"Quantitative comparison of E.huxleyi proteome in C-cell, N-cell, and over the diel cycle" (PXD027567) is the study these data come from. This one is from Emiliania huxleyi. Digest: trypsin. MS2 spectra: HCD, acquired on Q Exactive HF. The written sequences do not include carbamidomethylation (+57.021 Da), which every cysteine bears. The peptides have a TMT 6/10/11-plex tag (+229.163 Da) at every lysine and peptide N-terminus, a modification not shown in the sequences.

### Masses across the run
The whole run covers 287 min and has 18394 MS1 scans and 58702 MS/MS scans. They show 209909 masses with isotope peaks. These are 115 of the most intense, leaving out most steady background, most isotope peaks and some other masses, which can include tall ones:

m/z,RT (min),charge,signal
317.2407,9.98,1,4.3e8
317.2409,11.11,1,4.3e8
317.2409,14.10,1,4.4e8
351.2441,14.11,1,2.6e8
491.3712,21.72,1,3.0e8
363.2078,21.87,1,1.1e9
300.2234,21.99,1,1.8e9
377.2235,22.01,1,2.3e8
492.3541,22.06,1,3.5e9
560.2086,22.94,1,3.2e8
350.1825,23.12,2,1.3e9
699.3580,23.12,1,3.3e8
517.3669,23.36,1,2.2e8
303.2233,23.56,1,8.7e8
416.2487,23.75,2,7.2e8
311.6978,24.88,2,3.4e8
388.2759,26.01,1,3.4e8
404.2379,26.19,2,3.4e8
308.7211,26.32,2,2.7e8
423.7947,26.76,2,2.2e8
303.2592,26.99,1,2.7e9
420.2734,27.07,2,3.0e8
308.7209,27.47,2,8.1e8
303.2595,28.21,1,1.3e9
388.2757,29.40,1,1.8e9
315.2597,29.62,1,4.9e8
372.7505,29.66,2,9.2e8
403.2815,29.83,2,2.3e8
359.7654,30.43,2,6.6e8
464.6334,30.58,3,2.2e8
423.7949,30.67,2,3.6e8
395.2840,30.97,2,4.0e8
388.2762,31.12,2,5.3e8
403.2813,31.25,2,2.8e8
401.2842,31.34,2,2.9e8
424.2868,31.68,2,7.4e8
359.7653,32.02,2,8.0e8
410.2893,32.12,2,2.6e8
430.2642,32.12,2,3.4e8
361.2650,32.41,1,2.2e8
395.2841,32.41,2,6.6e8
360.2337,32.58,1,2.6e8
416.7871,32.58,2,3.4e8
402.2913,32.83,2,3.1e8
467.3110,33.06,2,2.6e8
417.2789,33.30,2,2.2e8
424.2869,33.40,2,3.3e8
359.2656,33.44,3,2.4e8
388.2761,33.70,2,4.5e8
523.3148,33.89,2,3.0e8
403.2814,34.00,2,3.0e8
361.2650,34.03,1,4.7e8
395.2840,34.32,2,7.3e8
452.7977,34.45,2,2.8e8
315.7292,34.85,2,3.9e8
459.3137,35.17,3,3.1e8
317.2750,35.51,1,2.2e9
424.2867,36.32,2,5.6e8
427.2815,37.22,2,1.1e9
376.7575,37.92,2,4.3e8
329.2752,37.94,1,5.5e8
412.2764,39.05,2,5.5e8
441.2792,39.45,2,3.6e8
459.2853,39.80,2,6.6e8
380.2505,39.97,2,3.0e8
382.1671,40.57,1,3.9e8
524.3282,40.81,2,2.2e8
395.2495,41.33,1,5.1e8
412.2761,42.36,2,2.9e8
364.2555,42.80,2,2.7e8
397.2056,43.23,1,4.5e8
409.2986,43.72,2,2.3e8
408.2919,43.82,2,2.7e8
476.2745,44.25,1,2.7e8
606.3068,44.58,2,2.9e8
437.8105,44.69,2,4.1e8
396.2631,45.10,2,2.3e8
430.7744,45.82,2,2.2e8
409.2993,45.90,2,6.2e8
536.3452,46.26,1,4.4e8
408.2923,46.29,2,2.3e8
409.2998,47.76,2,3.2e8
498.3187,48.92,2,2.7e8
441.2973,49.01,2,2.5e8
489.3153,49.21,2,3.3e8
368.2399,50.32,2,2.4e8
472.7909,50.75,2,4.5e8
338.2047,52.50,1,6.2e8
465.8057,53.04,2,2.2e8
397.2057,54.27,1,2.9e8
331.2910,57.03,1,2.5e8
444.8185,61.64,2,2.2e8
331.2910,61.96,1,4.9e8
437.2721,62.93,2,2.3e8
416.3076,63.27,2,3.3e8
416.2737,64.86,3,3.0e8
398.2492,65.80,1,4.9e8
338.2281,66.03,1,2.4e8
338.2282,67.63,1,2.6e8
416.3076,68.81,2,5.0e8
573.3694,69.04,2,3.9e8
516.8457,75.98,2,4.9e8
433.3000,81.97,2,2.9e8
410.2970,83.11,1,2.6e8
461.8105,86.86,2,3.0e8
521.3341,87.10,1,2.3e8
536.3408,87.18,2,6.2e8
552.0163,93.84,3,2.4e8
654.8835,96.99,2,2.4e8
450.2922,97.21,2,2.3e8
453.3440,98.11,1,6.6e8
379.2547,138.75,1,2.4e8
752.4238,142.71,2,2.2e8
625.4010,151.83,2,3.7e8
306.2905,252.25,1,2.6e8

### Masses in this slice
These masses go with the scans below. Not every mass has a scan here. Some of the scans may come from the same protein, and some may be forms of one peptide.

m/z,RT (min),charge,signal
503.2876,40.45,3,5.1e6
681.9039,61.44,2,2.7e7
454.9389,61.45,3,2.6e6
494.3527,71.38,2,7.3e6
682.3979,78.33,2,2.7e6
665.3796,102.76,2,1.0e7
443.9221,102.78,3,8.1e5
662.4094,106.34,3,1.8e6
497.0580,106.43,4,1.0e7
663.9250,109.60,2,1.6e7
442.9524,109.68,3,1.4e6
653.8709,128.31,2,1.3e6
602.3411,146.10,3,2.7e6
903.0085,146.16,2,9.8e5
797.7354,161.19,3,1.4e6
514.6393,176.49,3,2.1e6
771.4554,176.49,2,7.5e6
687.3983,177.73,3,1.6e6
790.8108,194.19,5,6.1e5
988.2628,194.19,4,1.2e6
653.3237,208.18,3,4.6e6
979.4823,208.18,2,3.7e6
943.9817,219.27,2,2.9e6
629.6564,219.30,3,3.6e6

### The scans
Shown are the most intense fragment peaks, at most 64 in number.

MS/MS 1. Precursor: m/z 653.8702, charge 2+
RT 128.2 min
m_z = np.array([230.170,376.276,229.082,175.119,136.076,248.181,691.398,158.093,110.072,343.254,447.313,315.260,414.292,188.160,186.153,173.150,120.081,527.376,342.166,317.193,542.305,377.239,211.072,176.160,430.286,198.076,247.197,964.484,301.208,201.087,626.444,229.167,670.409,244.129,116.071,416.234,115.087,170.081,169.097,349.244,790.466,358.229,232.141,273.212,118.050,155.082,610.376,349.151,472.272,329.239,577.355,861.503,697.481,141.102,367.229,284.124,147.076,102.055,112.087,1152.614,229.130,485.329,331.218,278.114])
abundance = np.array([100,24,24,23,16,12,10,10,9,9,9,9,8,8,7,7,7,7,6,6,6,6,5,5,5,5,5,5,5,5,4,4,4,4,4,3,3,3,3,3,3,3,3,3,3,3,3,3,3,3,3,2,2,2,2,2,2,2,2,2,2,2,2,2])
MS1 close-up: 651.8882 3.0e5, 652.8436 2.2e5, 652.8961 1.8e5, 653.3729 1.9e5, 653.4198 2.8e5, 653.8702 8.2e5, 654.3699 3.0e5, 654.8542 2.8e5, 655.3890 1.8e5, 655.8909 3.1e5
Explained peaks: y1+ +R (175.119), y3+ +AA (317.193), y9+ (964.484), b1+ +I (343.254), b2+ +S (430.286), b3+ +F (577.355), b4+ +N (691.398), b5+ +V (790.466), b6+ +A (861.503), y1-NH3+ (158.093), y2-NH3+ (229.130), a1+ (315.260), internal-SFN (349.151), immonium E (102.055), immonium R-NH3 (112.087), immonium F (120.081), intact tag (230.170)
Matches:
1) ISFNVAEAAR (confidence 0.99)

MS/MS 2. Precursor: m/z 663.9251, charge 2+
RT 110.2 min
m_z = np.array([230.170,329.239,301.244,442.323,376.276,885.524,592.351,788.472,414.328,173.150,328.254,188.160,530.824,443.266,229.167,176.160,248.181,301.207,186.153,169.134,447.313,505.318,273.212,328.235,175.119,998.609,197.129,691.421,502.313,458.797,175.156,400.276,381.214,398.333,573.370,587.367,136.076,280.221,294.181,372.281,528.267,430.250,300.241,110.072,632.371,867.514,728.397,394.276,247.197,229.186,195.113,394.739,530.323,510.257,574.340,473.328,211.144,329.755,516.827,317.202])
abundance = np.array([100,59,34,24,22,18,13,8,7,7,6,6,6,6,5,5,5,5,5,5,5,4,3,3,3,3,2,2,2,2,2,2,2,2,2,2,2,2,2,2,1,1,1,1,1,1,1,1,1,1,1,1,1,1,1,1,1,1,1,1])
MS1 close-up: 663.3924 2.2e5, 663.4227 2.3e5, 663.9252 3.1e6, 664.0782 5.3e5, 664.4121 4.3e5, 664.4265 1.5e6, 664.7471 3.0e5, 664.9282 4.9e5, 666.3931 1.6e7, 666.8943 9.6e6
Explained peaks: y1+ +K (376.276), y2+ +E (505.318), y3+ +S (592.351), y4+ +V (691.421), y5+ +P (788.472), y5++ (394.739), y6+ +P (885.524), y6++ (443.266), y7+ +L (998.609), b1+ +V (329.239), b2+ +L (442.323), y3-H2O+ (574.340), y6-H2O+ (867.514), a1+ (301.244), a2+ (414.328), internal-PV-CO (169.134), internal-PP (195.113), internal-PV (197.129), internal-LP (211.144), internal-PPV (294.181), internal-PPVS (381.214), internal-PPVSE (510.257), intact tag (230.170)
Matches:
1) VLPPVSEK (confidence 0.99)

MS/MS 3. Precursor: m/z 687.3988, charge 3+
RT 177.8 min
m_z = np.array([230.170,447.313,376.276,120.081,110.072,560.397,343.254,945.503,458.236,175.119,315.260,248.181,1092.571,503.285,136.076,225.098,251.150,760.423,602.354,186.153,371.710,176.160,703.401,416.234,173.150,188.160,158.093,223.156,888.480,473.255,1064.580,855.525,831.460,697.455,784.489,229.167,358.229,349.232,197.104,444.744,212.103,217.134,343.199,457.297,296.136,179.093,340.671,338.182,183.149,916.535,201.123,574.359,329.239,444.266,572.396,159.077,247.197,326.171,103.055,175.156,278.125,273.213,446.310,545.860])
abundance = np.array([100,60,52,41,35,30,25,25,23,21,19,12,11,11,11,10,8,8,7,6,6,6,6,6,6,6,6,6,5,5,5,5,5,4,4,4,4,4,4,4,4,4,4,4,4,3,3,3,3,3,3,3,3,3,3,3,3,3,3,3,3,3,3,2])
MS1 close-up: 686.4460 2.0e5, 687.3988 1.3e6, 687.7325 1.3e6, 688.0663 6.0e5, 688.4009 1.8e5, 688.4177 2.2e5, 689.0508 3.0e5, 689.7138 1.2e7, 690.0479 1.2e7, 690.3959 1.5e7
Explained peaks: y1+ +K (376.276), y2+ +A (447.313), y3+ +L (560.397), y4+ +H (697.455), y4++ (349.232), y5+ +S (784.489), y6+ +A (855.525), b1+ +I (343.254), b2+ +C (503.285), b3+ +V (602.354), b4+ +T (703.401), b5+ +G (760.423), b6+ +A (831.460), b7+ +G (888.480), b8+ +G (945.503), b9+ +F (1092.571), a1+ (315.260), a3+ (574.359), a9+ (1064.580), internal-TG (159.077), internal-SH-CO (197.104), internal-VT (201.123), internal-HL-CO (223.156), internal-SH (225.098), internal-HL (251.150), internal-ASH-H2O (278.125), internal-ASH (296.136), internal-SHL (338.182), immonium H (110.072), immonium F (120.081), intact tag (230.170)
Matches:
1) ICVTGAGGFIASHLAK (confidence 0.99)

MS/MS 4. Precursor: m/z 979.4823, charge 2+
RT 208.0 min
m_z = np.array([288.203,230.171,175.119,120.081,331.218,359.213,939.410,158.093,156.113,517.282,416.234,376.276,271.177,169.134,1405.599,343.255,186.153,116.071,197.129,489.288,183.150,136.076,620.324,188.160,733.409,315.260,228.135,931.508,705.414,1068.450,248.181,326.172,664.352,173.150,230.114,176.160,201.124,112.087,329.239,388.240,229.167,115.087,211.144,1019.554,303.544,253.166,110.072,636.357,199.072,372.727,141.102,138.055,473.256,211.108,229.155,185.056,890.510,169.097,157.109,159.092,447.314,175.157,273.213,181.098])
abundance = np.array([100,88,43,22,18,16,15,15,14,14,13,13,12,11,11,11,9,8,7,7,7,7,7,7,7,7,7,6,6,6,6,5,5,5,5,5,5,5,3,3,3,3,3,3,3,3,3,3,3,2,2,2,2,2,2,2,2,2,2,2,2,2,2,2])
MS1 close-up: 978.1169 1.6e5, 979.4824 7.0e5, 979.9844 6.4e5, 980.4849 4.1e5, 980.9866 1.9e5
Explained peaks: y1+ +R (175.119), y2+ +L (288.203), y7+ (890.510), y8+ +E (1019.554), b1+ +E (359.213), b2+ +G (416.234), b3+ +T (517.282), b4+ +F (664.352), b6+ +CD (939.410), b7+ +E (1068.450), y1-H2O+ (157.109), y1-NH3+ (158.093), y2-NH3+ (271.177), a1+ (331.218), a2+ (388.240), a3+ (489.288), a4+ (636.357), internal-LN (228.135), immonium R-NH3 (112.087), immonium F (120.081), intact tag (230.171)
Matches:
1) EGTFCDEFLNLDLR (confidence 0.99)

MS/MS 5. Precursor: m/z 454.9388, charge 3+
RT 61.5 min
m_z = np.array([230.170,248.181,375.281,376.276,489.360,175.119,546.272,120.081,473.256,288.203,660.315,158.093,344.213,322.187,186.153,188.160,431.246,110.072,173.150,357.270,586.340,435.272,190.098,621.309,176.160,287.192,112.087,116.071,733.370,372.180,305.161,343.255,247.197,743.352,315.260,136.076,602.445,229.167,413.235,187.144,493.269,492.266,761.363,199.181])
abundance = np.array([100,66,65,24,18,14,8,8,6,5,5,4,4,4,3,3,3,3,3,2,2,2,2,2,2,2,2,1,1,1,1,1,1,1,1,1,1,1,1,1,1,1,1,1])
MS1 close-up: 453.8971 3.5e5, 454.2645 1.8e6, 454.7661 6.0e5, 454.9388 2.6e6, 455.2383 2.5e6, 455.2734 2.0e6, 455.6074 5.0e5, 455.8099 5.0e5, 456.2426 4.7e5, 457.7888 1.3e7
Explained peaks: y1+ +K (376.276), y2+ +I (489.360), y3+ +L (602.445), b1+ +N (344.213), b2+ +S (431.246), b3+ +D (546.272), b4+ +N (660.315), b5+ +T (761.363), b2-H2O+ (413.235), b5-H2O+ (743.352), a5+ (733.370), intact tag (230.170)
Matches:
1) NSDNTLIK (confidence 0.99)

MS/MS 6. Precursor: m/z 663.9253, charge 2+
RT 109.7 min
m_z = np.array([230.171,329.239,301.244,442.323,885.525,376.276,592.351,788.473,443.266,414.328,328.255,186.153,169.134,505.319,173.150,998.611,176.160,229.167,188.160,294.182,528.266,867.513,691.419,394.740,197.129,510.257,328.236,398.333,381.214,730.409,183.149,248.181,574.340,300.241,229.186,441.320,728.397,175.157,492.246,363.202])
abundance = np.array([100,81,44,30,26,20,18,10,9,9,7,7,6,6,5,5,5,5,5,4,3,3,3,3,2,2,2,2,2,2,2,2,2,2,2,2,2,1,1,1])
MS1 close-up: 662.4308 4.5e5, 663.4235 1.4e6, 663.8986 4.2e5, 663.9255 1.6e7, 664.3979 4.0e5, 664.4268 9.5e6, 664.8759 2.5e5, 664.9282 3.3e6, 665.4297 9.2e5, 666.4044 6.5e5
The same precursor as scan 2. Shared peaks include that scan's y2+, y3+, y4+, y5+, y5++, y6+, y6++ and y7+.
Explained peaks: y1+ +K (376.276), y2+ +E (505.319), y3+ +S (592.351), y4+ +V (691.419), y5+ +P (788.473), y5++ (394.740), y6+ +P (885.525), y6++ (443.266), y7+ +L (998.611), b1+ +V (329.239), b2+ +L (442.323), y3-H2O+ (574.340), y6-H2O+ (867.513), a1+ (301.244), a2+ (414.328), internal-PV-CO (169.134), internal-PV (197.129), internal-PPV (294.182), internal-PPVS (381.214), internal-PPVSE (510.257), intact tag (230.171)
Matches:
1) VLPPVSEK (confidence 0.99)

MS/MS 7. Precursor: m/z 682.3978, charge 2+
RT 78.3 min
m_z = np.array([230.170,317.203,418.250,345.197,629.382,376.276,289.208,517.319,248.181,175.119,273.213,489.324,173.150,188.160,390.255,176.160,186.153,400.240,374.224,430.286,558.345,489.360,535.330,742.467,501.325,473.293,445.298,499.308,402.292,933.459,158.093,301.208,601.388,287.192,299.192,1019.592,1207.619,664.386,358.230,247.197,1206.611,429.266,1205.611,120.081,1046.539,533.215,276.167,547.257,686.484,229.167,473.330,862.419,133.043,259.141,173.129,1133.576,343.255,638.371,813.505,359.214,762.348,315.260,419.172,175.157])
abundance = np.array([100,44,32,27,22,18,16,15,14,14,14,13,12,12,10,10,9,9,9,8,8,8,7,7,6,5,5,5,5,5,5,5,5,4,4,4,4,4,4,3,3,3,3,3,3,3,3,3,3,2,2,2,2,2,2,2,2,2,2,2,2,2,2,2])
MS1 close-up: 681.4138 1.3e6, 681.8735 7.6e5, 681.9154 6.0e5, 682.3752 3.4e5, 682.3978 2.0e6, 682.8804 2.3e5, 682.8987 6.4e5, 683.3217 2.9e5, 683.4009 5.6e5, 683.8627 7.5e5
Compared with scan 5, the neutral mass is about 0.99 Da heavier. The peaks in common include that scan's y1+ and y2+. Moved by the same mass: scan 5's b1+ to 345.197, b3+ to 547.257, b5+ to 762.348.
Explained peaks: y1+ +K (376.276), y2+ +I (489.360), y7+ (1019.592), b1+ +N(+0.98) (345.197), b3+ +SD (547.257), b5+ +NT (762.348), a1+ (317.203), intact tag (230.170)
Matches:
1) N(+0.98)SDNTLIK (confidence 0.60)
2) SLASAATRTTR (confidence 0.05)

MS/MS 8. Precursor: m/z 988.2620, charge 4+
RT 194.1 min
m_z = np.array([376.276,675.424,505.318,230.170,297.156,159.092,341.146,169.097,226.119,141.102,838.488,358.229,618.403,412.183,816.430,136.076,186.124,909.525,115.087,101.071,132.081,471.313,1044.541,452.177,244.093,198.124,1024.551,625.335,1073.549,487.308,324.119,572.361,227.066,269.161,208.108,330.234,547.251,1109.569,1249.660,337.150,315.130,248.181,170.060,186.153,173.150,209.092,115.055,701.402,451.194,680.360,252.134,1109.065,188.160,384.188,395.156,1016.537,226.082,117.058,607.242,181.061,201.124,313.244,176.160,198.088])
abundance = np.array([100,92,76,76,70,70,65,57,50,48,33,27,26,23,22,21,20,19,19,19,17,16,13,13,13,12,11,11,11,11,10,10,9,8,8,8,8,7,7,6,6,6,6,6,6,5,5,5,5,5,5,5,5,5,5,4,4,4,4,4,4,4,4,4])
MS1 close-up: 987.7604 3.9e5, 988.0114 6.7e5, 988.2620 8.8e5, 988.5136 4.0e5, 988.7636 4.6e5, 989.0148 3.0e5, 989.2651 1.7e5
Explained peaks: y1+ +K (376.276), y2+ +E (505.318), y3+ +L (618.403), y4+ +G (675.424), y5+ +Y (838.488), y6+ +A (909.525), y7+ +D (1024.551), y9+ +PQ (1249.660), y9++ (625.335), b1+ +Q (358.229), b2+ +L (471.313), b3+ +T (572.361), b4+ +E (701.402), b5+ +D (816.430), b7+ +LD (1044.541), b16++ (1073.549), b17++ +A (1109.065), y2-H2O+ (487.308), y10-H2O++ (680.360), a1+ (330.234), internal-PA-CO (141.102), internal-PA (169.097), internal-QP-CO (198.124), internal-QP (226.119), internal-QD (244.093), internal-PAQ (297.156), internal-QDA (315.130), internal-PQD (341.146), internal-PQDA (412.183), immonium Q (101.071), immonium Y (136.076), immonium W (159.092), intact tag (230.170), b17++ isotope (1109.569)
Matches:
1) QLTEDLDGASGLKEDDAWPAQPQDAYGLEK as its M+2 isotope (confidence 0.99)

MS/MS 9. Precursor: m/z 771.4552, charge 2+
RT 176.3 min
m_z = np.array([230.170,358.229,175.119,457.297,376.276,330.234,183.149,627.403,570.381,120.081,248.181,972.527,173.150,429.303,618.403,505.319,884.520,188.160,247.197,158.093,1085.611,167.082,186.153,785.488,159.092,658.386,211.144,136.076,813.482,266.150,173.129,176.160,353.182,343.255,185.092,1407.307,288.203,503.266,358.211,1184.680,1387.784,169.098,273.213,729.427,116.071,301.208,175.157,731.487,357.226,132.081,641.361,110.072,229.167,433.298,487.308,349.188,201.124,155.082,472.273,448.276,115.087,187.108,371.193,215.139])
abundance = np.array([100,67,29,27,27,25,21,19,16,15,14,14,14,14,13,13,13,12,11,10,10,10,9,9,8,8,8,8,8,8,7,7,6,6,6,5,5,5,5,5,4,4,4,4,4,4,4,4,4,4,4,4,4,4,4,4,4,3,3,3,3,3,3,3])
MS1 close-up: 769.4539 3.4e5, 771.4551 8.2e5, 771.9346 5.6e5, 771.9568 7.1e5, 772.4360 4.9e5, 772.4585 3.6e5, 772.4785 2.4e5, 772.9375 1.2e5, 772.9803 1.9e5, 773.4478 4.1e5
Explained peaks: y1+ +R (175.119), y2+ +L (288.203), y6+ (658.386), y7+ +A (729.427), y9+ +GW (972.527), y10+ +L (1085.611), y11+ +V (1184.680), b1+ +Q (358.229), b2+ +V (457.297), b3+ +L (570.381), b4+ +G (627.403), b5+ +W (813.482), b6+ +A (884.520), y1-NH3+ (158.093), y3-H2O+ (357.226), y3-NH3+ (358.211), y6-NH3+ (641.361), a1+ (330.234), a2+ (429.303), a5+ (785.488), internal-PS-H2O (167.082), internal-AP (169.098), internal-SL-CO (173.129), internal-PS (185.092), internal-SV (187.108), internal-SL (201.124), internal-PSVS (371.193), immonium W (159.092), intact tag (230.170)
Matches:
1) QVLGWAPSVSLR (confidence 0.99)

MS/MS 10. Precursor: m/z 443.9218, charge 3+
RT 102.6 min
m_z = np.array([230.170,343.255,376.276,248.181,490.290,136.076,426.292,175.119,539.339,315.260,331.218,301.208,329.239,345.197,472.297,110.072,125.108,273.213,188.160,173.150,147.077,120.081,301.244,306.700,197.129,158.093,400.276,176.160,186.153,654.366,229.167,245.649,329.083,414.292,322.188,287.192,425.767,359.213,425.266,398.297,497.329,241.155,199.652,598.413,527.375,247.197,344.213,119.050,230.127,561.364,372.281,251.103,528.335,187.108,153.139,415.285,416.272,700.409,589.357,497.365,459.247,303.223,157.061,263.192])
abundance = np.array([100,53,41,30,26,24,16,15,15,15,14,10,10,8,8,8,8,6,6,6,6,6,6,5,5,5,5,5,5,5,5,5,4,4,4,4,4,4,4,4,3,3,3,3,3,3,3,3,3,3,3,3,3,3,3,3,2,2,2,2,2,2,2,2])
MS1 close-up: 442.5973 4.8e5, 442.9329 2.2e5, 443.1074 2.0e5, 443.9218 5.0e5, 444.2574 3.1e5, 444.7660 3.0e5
Explained peaks: y1+ +K (376.276), y2+ +Y (539.339), y3+ +D (654.366), b1+ +L (343.255), b2+ +M(+15.99) (490.290), b3+ +V (589.357), b2-CH4SO+ (426.292), a1+ (315.260), a3+ (561.364), immonium Y (136.076), intact tag (230.170)
Matches:
1) LM(+15.99)VSDYK (confidence 0.99)

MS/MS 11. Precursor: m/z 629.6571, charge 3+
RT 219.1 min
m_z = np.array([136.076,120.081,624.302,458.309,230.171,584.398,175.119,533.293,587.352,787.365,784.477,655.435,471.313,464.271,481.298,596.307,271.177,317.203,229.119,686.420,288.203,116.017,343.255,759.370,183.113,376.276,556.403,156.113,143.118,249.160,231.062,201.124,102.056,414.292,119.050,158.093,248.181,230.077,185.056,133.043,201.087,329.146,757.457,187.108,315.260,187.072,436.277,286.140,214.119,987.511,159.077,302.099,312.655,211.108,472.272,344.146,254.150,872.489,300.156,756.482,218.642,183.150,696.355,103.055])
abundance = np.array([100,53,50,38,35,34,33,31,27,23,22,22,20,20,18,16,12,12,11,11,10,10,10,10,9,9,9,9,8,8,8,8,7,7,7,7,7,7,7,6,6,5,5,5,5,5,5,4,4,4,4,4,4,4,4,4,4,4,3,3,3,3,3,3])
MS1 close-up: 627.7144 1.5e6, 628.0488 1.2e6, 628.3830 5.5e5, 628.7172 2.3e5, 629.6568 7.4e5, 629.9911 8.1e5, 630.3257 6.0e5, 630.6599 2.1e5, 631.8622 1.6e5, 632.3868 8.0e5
Explained peaks: y1+ +R (175.119), y2+ +I (288.203), y4+ +GI (458.309), y5+ +E (587.352), y6+ +V (686.420), y7+ +A (757.457), y8+ +D (872.489), y9+ +D (987.511), b1+ +S (317.203), b2+ +F (464.271), b3+ +C (624.302), b4+ +Y (787.365), y1-NH3+ (158.093), y2-NH3+ (271.177), a2+ (436.277), a3+ (596.307), a4+ (759.370), internal-DA-CO (159.077), internal-DA (187.072), internal-ID-CO (201.124), internal-ID (229.119), internal-DD (231.062), internal-DAV (286.140), internal-AVE (300.156), internal-DDA (302.099), internal-IDD (344.146), immonium E (102.056), immonium F (120.081), immonium C(cam) (133.043), immonium Y (136.076), intact tag (230.171)
Matches:
1) SFCYIDDAVEGIIR (confidence 0.99)

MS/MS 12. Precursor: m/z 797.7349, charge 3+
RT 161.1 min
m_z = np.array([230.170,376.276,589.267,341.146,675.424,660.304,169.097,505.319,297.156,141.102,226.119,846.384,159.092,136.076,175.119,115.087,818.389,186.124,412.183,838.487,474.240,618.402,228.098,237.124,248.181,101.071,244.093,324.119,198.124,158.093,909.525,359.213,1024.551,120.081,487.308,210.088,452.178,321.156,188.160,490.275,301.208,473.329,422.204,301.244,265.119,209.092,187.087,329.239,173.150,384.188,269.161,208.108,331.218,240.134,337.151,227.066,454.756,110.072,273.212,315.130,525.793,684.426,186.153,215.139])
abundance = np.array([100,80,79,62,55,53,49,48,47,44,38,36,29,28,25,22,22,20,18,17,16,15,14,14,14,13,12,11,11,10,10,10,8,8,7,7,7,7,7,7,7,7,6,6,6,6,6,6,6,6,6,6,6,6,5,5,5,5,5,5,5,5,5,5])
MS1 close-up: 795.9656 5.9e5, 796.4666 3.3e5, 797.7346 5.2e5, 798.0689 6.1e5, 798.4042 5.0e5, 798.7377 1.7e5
Explained peaks: y1+ +K (376.276), y2+ +E (505.319), y3+ +L (618.402), y4+ +G (675.424), y5+ +Y (838.487), y6+ +A (909.525), y7+ +D (1024.551), b1+ +E (359.213), b2+ +D (474.240), b3+ +D (589.267), b4+ +A (660.304), b5+ +W (846.384), y2-H2O+ (487.308), a1+ (331.218), a5+ (818.389), internal-PA-CO (141.102), internal-PA (169.097), internal-QP-CO (198.124), internal-QP (226.119), internal-QD (244.093), internal-PAQ (297.156), internal-QDA (315.130), internal-PQD (341.146), internal-PQDA (412.183), immonium Q (101.071), immonium Y (136.076), immonium W (159.092), intact tag (230.170)
Matches:
1) EDDAWPAQPQDAYGLEK (confidence 0.99)

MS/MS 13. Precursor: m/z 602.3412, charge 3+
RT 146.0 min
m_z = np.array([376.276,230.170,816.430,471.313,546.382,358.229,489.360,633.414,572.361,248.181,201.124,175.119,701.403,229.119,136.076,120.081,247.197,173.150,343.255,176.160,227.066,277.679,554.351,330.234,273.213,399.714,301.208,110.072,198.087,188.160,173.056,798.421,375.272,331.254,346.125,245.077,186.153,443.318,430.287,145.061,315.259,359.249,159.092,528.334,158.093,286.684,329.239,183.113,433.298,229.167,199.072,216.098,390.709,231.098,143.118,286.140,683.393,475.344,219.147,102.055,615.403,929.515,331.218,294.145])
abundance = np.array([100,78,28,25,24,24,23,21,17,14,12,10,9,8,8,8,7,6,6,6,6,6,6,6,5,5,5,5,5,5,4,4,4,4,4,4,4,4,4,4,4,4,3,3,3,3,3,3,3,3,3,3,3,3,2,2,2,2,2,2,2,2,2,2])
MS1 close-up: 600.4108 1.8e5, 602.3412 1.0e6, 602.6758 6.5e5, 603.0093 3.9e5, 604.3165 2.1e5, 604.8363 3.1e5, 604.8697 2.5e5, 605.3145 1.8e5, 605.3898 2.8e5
Explained peaks: y1+ +K (376.276), y2+ +L (489.360), y3+ +G (546.382), y4+ +S (633.414), b1+ +Q (358.229), b2+ +L (471.313), b3+ +T (572.361), b4+ +E (701.403), b5+ +D (816.430), b6+ +L (929.515), y1-NH3+ (359.249), y4-H2O+ (615.403), b3-H2O+ (554.351), b4-H2O+ (683.393), b5-H2O+ (798.421), a1+ (330.234), a2+ (443.318), internal-SG (145.061), internal-DG (173.056), internal-GAS-H2O (198.087), internal-DL-CO (201.124), internal-GAS (216.098), internal-ED-H2O (227.066), internal-DL (229.119), internal-TE (231.098), internal-ED (245.077), internal-LDG (286.140), internal-TED (346.125), immonium E (102.055), intact tag (230.170)
Matches:
1) QLTEDLDGASGLK (confidence 0.99)

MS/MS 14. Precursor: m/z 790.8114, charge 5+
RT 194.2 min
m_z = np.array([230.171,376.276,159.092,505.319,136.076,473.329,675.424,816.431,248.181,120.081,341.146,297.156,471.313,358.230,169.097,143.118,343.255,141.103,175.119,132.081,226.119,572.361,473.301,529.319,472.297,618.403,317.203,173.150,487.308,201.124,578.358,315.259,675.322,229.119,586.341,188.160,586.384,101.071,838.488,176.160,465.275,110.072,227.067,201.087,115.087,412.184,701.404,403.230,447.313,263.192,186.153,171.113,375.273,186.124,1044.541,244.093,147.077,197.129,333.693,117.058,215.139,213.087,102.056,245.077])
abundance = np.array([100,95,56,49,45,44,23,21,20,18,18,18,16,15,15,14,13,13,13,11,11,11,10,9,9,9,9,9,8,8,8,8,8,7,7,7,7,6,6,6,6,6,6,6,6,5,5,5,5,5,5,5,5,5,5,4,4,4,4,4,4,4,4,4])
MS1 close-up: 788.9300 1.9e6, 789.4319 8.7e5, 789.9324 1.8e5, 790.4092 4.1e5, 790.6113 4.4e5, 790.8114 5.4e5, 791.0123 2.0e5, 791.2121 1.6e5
Explained peaks: y1+ +K (376.276), y2+ +E (505.319), y3+ +L (618.403), y4+ +G (675.424), y5+ +Y (838.488), b1+ +Q (358.230), b2+ +L (471.313), b3+ +T (572.361), b4+ +E (701.404), b5+ +D (816.431), b7+ +LD (1044.541), y2-H2O+ (487.308), internal-PA-CO (141.103), internal-GL-CO (143.118), internal-PA (169.097), internal-GL (171.113), internal-LT-H2O (197.129), internal-DL-CO (201.124), internal-LT (215.139), internal-QP (226.119), internal-ED-H2O (227.067), internal-DL (229.119), internal-QD (244.093), internal-ED (245.077), internal-PAQ (297.156), internal-PQD (341.146), internal-PQDA (412.184), immonium Q (101.071), immonium E (102.056), immonium Y (136.076), immonium W (159.092), intact tag (230.171)
Matches:
1) QLTEDLDGASGLKEDDAWPAQPQDAYGLEK as its M+2 isotope (confidence 0.90)

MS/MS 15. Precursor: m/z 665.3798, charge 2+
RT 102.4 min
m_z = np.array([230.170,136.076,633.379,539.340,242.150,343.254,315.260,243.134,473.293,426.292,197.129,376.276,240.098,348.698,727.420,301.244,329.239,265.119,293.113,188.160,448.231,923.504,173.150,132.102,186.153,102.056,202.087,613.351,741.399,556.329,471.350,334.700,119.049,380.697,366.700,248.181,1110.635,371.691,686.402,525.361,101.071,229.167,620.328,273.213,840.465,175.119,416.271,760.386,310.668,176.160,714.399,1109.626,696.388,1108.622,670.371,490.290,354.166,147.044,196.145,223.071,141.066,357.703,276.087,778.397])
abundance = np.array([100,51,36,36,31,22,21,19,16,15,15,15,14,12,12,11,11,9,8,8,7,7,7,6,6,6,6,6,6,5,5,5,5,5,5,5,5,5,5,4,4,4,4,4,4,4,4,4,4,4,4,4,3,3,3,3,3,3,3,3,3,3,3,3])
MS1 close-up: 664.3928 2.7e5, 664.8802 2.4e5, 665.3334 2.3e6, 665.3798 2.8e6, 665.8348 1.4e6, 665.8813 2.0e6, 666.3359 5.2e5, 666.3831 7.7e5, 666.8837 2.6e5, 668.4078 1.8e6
The same neutral mass as scan 10, at another charge and at about the same time. Recurring here: that scan's b1+, b2+, y1+ and y2+.
Explained peaks: y1+ +K (376.276), y2+ +Y (539.340), y4+ +SD (741.399), y5+ +V (840.465), b1+ +L (343.254), b2+ +M(+15.99) (490.290), y6-CH4SO+ (923.504), b2-CH4SO+ (426.292), b3-CH4SO+ (525.361), b5-CH4SO+ (727.420), a1+ (315.260), precursor-CH4SO++ (633.379), immonium Y (136.076), intact tag (230.170)
Matches:
1) LM(+15.99)VSDYK (confidence 0.98)

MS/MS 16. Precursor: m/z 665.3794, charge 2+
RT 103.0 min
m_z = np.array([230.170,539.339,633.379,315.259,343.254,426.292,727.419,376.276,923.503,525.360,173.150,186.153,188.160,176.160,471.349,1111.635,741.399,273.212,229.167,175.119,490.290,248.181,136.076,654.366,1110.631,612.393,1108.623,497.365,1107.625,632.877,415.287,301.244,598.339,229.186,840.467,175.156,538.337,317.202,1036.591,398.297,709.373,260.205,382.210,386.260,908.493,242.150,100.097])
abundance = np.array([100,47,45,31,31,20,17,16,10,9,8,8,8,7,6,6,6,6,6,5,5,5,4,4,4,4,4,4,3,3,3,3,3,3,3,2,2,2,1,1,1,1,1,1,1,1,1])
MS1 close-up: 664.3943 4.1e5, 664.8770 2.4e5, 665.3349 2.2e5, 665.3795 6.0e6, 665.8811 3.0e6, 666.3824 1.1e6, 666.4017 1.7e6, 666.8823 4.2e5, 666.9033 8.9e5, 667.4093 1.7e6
Same neutral mass as scan 10, at another charge and at about the same time. The peaks in common include scan 10's b1+, b2+, y1+, y2+ and y3+.
Explained peaks: y1+ +K (376.276), y2+ +Y (539.339), y3+ +D (654.366), y4+ +S (741.399), y5+ +V (840.467), b1+ +L (343.254), b2+ +M(+15.99) (490.290), y6-CH4SO+ (923.503), b2-CH4SO+ (426.292), b3-CH4SO+ (525.360), b4-CH4SO+ (612.393), b5-CH4SO+ (727.419), a1+ (315.259), precursor-CH4SO++ (633.379), immonium Y (136.076), intact tag (230.170)
Matches:
1) LM(+15.99)VSDYK (confidence 0.99)

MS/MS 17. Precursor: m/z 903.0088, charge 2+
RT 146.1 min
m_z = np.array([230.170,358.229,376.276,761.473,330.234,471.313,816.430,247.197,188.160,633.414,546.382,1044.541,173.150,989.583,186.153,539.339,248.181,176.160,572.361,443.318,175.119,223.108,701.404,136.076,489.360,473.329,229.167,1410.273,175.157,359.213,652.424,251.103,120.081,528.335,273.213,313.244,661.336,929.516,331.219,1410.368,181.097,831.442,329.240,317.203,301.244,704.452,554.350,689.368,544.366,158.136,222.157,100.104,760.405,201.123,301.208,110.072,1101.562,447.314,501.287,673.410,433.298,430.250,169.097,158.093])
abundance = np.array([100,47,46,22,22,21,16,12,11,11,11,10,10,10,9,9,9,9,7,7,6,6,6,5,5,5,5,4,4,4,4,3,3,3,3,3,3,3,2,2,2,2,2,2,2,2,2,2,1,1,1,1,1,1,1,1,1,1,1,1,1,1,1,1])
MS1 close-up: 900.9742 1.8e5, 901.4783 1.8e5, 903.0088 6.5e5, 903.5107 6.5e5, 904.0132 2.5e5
The same neutral mass as scan 13, at another charge and at about the same time. The peaks in common include that scan's b3+, b4+, b5+, b6+, y1+, y2+, y3+ and y4+.
Explained peaks: y1+ +K (376.276), y2+ +L (489.360), y3+ +G (546.382), y4+ +S (633.414), y5+ +A (704.452), y6+ +G (761.473), y8+ +LD (989.583), b1+ +Q (358.229), b2+ +L (471.313), b3+ +T (572.361), b4+ +E (701.404), b5+ +D (816.430), b6+ +L (929.516), b7+ +D (1044.541), b8+ +G (1101.562), b3-H2O+ (554.350), a1+ (330.234), a2+ (443.318), a3+ (544.366), a4+ (673.410), intact tag (230.170)
Matches:
1) QLTEDLDGASGLK (confidence 0.99)

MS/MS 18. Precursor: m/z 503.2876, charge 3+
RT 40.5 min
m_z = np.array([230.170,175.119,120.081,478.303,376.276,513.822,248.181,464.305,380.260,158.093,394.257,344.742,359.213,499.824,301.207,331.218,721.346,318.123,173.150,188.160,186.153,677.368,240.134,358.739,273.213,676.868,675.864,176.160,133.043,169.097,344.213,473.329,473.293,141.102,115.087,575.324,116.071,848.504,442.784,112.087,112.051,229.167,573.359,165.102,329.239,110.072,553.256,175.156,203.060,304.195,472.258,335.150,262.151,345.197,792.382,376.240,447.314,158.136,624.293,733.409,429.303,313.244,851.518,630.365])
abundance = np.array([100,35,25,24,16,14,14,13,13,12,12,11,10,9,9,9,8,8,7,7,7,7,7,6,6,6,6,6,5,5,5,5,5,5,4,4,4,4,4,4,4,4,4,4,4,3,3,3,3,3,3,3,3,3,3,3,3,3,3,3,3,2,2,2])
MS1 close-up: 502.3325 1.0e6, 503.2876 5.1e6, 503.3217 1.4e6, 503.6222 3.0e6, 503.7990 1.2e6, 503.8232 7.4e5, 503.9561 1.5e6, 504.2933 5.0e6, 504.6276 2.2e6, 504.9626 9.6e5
Explained peaks: y1+ +R (175.119), y2+ +C (335.150), y4+ +AF (553.256), y5+ +A (624.293), y6+ +P (721.346), y7+ +A (792.382), y8++ +K (575.324), b1+ +E (359.213), b2++ +K (358.739), b3++ +A (394.257), b4++ +P (442.784), b5++ +A (478.303), b6++ +A (513.822), y1-NH3+ (158.093), y2-NH3+ (318.123), a1+ (331.218), internal-APA (240.134), immonium R-NH3 (112.087), immonium F (120.081), immonium C(cam) (133.043), intact tag (230.170)
Matches:
1) EKAPAAFCR (confidence 0.99)

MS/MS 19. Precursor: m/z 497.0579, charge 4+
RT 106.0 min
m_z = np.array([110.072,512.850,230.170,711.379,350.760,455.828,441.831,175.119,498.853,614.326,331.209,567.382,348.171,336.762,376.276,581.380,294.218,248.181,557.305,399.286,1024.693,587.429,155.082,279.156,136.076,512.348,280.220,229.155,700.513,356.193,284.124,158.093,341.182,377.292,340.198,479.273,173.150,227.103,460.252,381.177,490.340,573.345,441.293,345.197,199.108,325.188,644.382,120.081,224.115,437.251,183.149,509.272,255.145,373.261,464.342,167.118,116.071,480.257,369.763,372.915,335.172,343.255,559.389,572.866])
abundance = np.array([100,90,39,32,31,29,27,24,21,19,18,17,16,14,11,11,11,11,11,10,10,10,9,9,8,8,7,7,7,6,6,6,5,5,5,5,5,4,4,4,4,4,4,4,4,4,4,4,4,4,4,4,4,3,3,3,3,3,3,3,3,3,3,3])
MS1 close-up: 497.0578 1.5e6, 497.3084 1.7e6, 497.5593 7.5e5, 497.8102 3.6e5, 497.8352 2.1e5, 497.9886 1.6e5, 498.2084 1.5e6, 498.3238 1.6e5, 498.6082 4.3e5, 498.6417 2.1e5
Explained peaks: y1+ +R (175.119), y3+ +GV (331.209), y4+ +E (460.252), y5+ +P (557.305), y5++ (279.156), y6+ +G (614.326), y7+ +P (711.379), y7++ (356.193), b1+ +K (587.429), b1++ (294.218), b2+ +L (700.513), b2++ (350.760), b3++ +P (399.286), b4++ +I (455.828), b5+ +N (1024.693), b5++ (512.850), b6++ +H (581.380), y1-NH3+ (158.093), b6-NH3++ (572.866), internal-PG (155.082), internal-PE-CO (199.108), internal-PE (227.103), internal-GPE (284.124), internal-PIN (325.188), internal-PGPE (381.177), immonium H (110.072), intact tag (230.170)
Matches:
1) KLPINHIPGPEGVR (confidence 0.99)

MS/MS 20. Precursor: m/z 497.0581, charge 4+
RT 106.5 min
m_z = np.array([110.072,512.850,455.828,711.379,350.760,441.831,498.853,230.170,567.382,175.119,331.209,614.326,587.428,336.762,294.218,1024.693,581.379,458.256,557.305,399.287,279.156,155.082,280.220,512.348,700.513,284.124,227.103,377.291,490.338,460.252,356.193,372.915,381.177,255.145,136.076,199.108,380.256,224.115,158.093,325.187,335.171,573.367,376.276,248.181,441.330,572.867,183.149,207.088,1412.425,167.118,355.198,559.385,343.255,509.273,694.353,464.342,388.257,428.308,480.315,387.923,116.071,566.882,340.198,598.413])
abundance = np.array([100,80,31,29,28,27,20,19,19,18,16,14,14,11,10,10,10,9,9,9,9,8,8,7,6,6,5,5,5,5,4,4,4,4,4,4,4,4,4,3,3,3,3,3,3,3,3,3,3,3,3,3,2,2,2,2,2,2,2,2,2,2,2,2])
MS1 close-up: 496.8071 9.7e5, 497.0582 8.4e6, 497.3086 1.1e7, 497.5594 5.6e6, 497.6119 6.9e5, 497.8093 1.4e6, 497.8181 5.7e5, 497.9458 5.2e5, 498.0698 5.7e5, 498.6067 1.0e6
The same precursor as scan 19. Recurring here: that scan's y1+, y3+, y4+, y5+, y5++, y6+, y7+ and y7++.
Explained peaks: y1+ +R (175.119), y3+ +GV (331.209), y4+ +E (460.252), y5+ +P (557.305), y5++ (279.156), y6+ +G (614.326), y7+ +P (711.379), y7++ (356.193), b1+ +K (587.428), b1++ (294.218), b2+ +L (700.513), b2++ (350.760), b3++ +P (399.287), b4++ +I (455.828), b5+ +N (1024.693), b5++ (512.850), b6++ +H (581.379), b6+++ (387.923), y1-NH3+ (158.093), y7-NH3+ (694.353), b6-NH3++ (572.867), internal-PG (155.082), internal-PE-CO (199.108), internal-PE (227.103), internal-GPE (284.124), internal-PIN (325.187), internal-PGPE (381.177), immonium H (110.072), intact tag (230.170), b6+++ isotope (388.257), b6-NH3++ isotope (573.367)
Matches:
1) KLPINHIPGPEGVR (confidence 0.99)

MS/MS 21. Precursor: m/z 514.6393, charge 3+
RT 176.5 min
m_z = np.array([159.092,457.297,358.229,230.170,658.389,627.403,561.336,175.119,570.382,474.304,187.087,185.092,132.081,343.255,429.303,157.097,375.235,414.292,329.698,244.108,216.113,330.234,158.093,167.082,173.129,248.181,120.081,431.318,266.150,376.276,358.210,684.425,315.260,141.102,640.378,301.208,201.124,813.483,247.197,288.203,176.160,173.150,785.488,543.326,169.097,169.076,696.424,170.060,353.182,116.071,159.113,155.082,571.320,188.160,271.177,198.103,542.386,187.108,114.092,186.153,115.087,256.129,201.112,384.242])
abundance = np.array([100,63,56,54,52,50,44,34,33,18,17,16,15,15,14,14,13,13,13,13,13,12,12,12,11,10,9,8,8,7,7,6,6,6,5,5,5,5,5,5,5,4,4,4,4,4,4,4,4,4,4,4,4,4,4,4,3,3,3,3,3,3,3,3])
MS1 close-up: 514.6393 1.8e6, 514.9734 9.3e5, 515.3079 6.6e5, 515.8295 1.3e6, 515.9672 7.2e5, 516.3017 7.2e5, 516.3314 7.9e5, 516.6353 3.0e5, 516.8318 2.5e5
Same neutral mass as scan 9, in a different charge state and at about the same time. Shared peaks include scan 9's b1+, b2+, b3+, b4+, b5+, y1+, y2+ and y6+.
Explained peaks: y1+ +R (175.119), y2+ +L (288.203), y3+ +S (375.235), y4+ +V (474.304), y5+ +S (561.336), y6+ +P (658.389), y6++ (329.698), b1+ +Q (358.229), b2+ +V (457.297), b3+ +L (570.382), b4+ +G (627.403), b5+ +W (813.483), y1-NH3+ (158.093), y2-NH3+ (271.177), y3-NH3+ (358.210), y5-H2O+ (543.326), y6-H2O+ (640.378), a1+ (330.234), a2+ (429.303), a3+ (542.386), a5+ (785.488), internal-AP-CO (141.102), internal-PS-CO (157.097), internal-SV-CO (159.113), internal-PS-H2O (167.082), internal-AP (169.097), internal-SL-CO (173.129), internal-PS (185.092), internal-SV (187.108), internal-SL (201.124), internal-GW-CO (216.113), internal-GW (244.108), internal-APS (256.129), immonium W (159.092), intact tag (230.170)
Matches:
1) QVLGWAPSVSLR (confidence 0.99)

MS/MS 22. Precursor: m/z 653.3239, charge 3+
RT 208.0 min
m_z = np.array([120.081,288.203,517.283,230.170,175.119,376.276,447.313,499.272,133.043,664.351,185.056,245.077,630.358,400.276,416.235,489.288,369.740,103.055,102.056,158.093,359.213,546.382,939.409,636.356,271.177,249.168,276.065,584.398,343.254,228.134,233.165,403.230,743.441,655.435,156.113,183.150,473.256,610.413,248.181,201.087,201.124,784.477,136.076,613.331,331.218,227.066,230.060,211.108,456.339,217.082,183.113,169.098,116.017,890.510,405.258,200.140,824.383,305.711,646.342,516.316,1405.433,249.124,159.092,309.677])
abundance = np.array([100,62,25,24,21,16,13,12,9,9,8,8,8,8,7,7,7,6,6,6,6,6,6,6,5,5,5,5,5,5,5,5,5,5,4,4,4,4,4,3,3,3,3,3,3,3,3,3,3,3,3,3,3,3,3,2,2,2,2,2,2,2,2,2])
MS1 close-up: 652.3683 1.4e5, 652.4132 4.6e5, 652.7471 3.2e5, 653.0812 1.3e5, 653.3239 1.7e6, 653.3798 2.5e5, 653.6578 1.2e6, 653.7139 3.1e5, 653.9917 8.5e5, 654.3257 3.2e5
Same neutral mass as scan 4, at another charge and at about the same time. The peaks in common include scan 4's b1+, b2+, b3+, b4+, b6+, y1+, y2+ and y7+.
Explained peaks: y1+ +R (175.119), y2+ +L (288.203), y3+ +D (403.230), y4+ +L (516.316), y5+ +N (630.358), y6+ +L (743.441), y7+ +F (890.510), b1+ +E (359.213), b2+ +G (416.235), b3+ +T (517.283), b4+ +F (664.351), b5+ +C (824.383), b6+ +D (939.409), y1-NH3+ (158.093), y2-NH3+ (271.177), y5-NH3+ (613.331), b3-H2O+ (499.272), b4-H2O+ (646.342), a1+ (331.218), a3+ (489.288), a4+ (636.356), internal-LN-CO (200.140), internal-DE-CO (217.082), internal-DE-H2O (227.066), internal-LN (228.134), internal-DE (245.077), internal-TF (249.124), internal-CD (276.065), immonium E (102.056), immonium F (120.081), immonium C(cam) (133.043), intact tag (230.170)
Matches:
1) EGTFCDEFLNLDLR (confidence 0.99)

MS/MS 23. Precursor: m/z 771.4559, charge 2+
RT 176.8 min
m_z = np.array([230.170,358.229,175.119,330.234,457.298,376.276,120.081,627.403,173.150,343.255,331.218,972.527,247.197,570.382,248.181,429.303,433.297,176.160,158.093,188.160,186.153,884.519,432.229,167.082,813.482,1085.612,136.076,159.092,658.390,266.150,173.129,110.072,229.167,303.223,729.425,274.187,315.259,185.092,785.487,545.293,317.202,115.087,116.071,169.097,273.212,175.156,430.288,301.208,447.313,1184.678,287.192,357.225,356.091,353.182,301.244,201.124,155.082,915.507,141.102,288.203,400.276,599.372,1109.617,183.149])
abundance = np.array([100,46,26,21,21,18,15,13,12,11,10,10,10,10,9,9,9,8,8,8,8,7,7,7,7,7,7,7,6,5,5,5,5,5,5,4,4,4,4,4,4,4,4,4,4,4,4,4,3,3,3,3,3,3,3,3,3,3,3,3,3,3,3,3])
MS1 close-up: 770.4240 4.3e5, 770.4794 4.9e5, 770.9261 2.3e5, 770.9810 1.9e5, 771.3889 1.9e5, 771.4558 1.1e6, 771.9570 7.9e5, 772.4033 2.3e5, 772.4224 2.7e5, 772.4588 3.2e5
The same neutral mass as scan 21, at another charge and at about the same time. Recurring here: scan 21's b1+, b2+, b3+, b4+, b5+, y1+, y2+ and y6+.
Explained peaks: y1+ +R (175.119), y2+ +L (288.203), y6+ (658.390), y7+ +A (729.425), y8+ +W (915.507), y9+ +G (972.527), y10+ +L (1085.612), y11+ +V (1184.678), b1+ +Q (358.229), b2+ +V (457.298), b3+ +L (570.382), b4+ +G (627.403), b5+ +W (813.482), b6+ +A (884.519), y1-NH3+ (158.093), y3-H2O+ (357.225), a1+ (330.234), a2+ (429.303), a5+ (785.487), immonium W (159.092), intact tag (230.170)
Matches:
1) QVLGWAPSVSLR (confidence 0.99)

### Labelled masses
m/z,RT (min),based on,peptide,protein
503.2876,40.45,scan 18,EKAPAAFCR,"dTDP-glucose 4,6-dehydratase (R1FQ76)"
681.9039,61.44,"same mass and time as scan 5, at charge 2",NSDNTLIK,"dTDP-glucose 4,6-dehydratase (R1FQ76)"
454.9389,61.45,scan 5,NSDNTLIK,"dTDP-glucose 4,6-dehydratase (R1FQ76)"
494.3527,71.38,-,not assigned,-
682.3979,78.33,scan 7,N(+0.98)SDNTLIK (uncertain),"dTDP-glucose 4,6-dehydratase (R1FQ76), if the peptide is right"
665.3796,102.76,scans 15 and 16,LM(+15.99)VSDYK,"dTDP-glucose 4,6-dehydratase (R1FQ76)"
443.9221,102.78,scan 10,LM(+15.99)VSDYK,"dTDP-glucose 4,6-dehydratase (R1FQ76)"
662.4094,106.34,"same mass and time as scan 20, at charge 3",KLPINHIPGPEGVR,"dTDP-glucose 4,6-dehydratase (R1FQ76)"
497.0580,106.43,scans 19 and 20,KLPINHIPGPEGVR,"dTDP-glucose 4,6-dehydratase (R1FQ76)"
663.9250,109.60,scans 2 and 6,VLPPVSEK,"dTDP-glucose 4,6-dehydratase (R1FQ76)"
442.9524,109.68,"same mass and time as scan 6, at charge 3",VLPPVSEK,"dTDP-glucose 4,6-dehydratase (R1FQ76)"
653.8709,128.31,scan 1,ISFNVAEAAR,"dTDP-glucose 4,6-dehydratase (R1FQ76)"
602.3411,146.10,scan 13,QLTEDLDGASGLK,"dTDP-glucose 4,6-dehydratase (R1FQ76)"
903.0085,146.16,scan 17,QLTEDLDGASGLK,"dTDP-glucose 4,6-dehydratase (R1FQ76)"
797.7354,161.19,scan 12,EDDAWPAQPQDAYGLEK,"dTDP-glucose 4,6-dehydratase (R1FQ76)"
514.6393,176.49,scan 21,QVLGWAPSVSLR,"dTDP-glucose 4,6-dehydratase (R1FQ76)"
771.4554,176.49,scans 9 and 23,QVLGWAPSVSLR,"dTDP-glucose 4,6-dehydratase (R1FQ76)"
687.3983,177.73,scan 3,ICVTGAGGFIASHLAK,"dTDP-glucose 4,6-dehydratase (R1FQ76)"
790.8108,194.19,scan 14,QLTEDLDGASGLKEDDAWPAQPQDAYGLEK as its M+2 isotope,"dTDP-glucose 4,6-dehydratase (R1FQ76)"
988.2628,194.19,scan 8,QLTEDLDGASGLKEDDAWPAQPQDAYGLEK as its M+2 isotope,"dTDP-glucose 4,6-dehydratase (R1FQ76)"
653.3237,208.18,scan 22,EGTFCDEFLNLDLR,"dTDP-glucose 4,6-dehydratase (R1FQ76)"
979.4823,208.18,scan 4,EGTFCDEFLNLDLR,"dTDP-glucose 4,6-dehydratase (R1FQ76)"
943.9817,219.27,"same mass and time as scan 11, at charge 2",SFCYIDDAVEGIIR,"dTDP-glucose 4,6-dehydratase (R1FQ76)"
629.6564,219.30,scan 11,SFCYIDDAVEGIIR,"dTDP-glucose 4,6-dehydratase (R1FQ76)"

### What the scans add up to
- Scans 1, 2, 3, 4, 5, 6, 8, 9, 10, 11, 12, 13, 14, 15, 16, 17, 18, 19, 20, 21, 22 and 23: 13 peptides of dTDP-glucose 4,6-dehydratase (EHUX00137_LOCUS19325, R1FQ76). These scans cover residues 2-9, 20-35, 57-70, 112-121, 142-171, 209-217, 237-257, 284-297 and 300-319 of its 368 residues. Scan 7 may belong here too.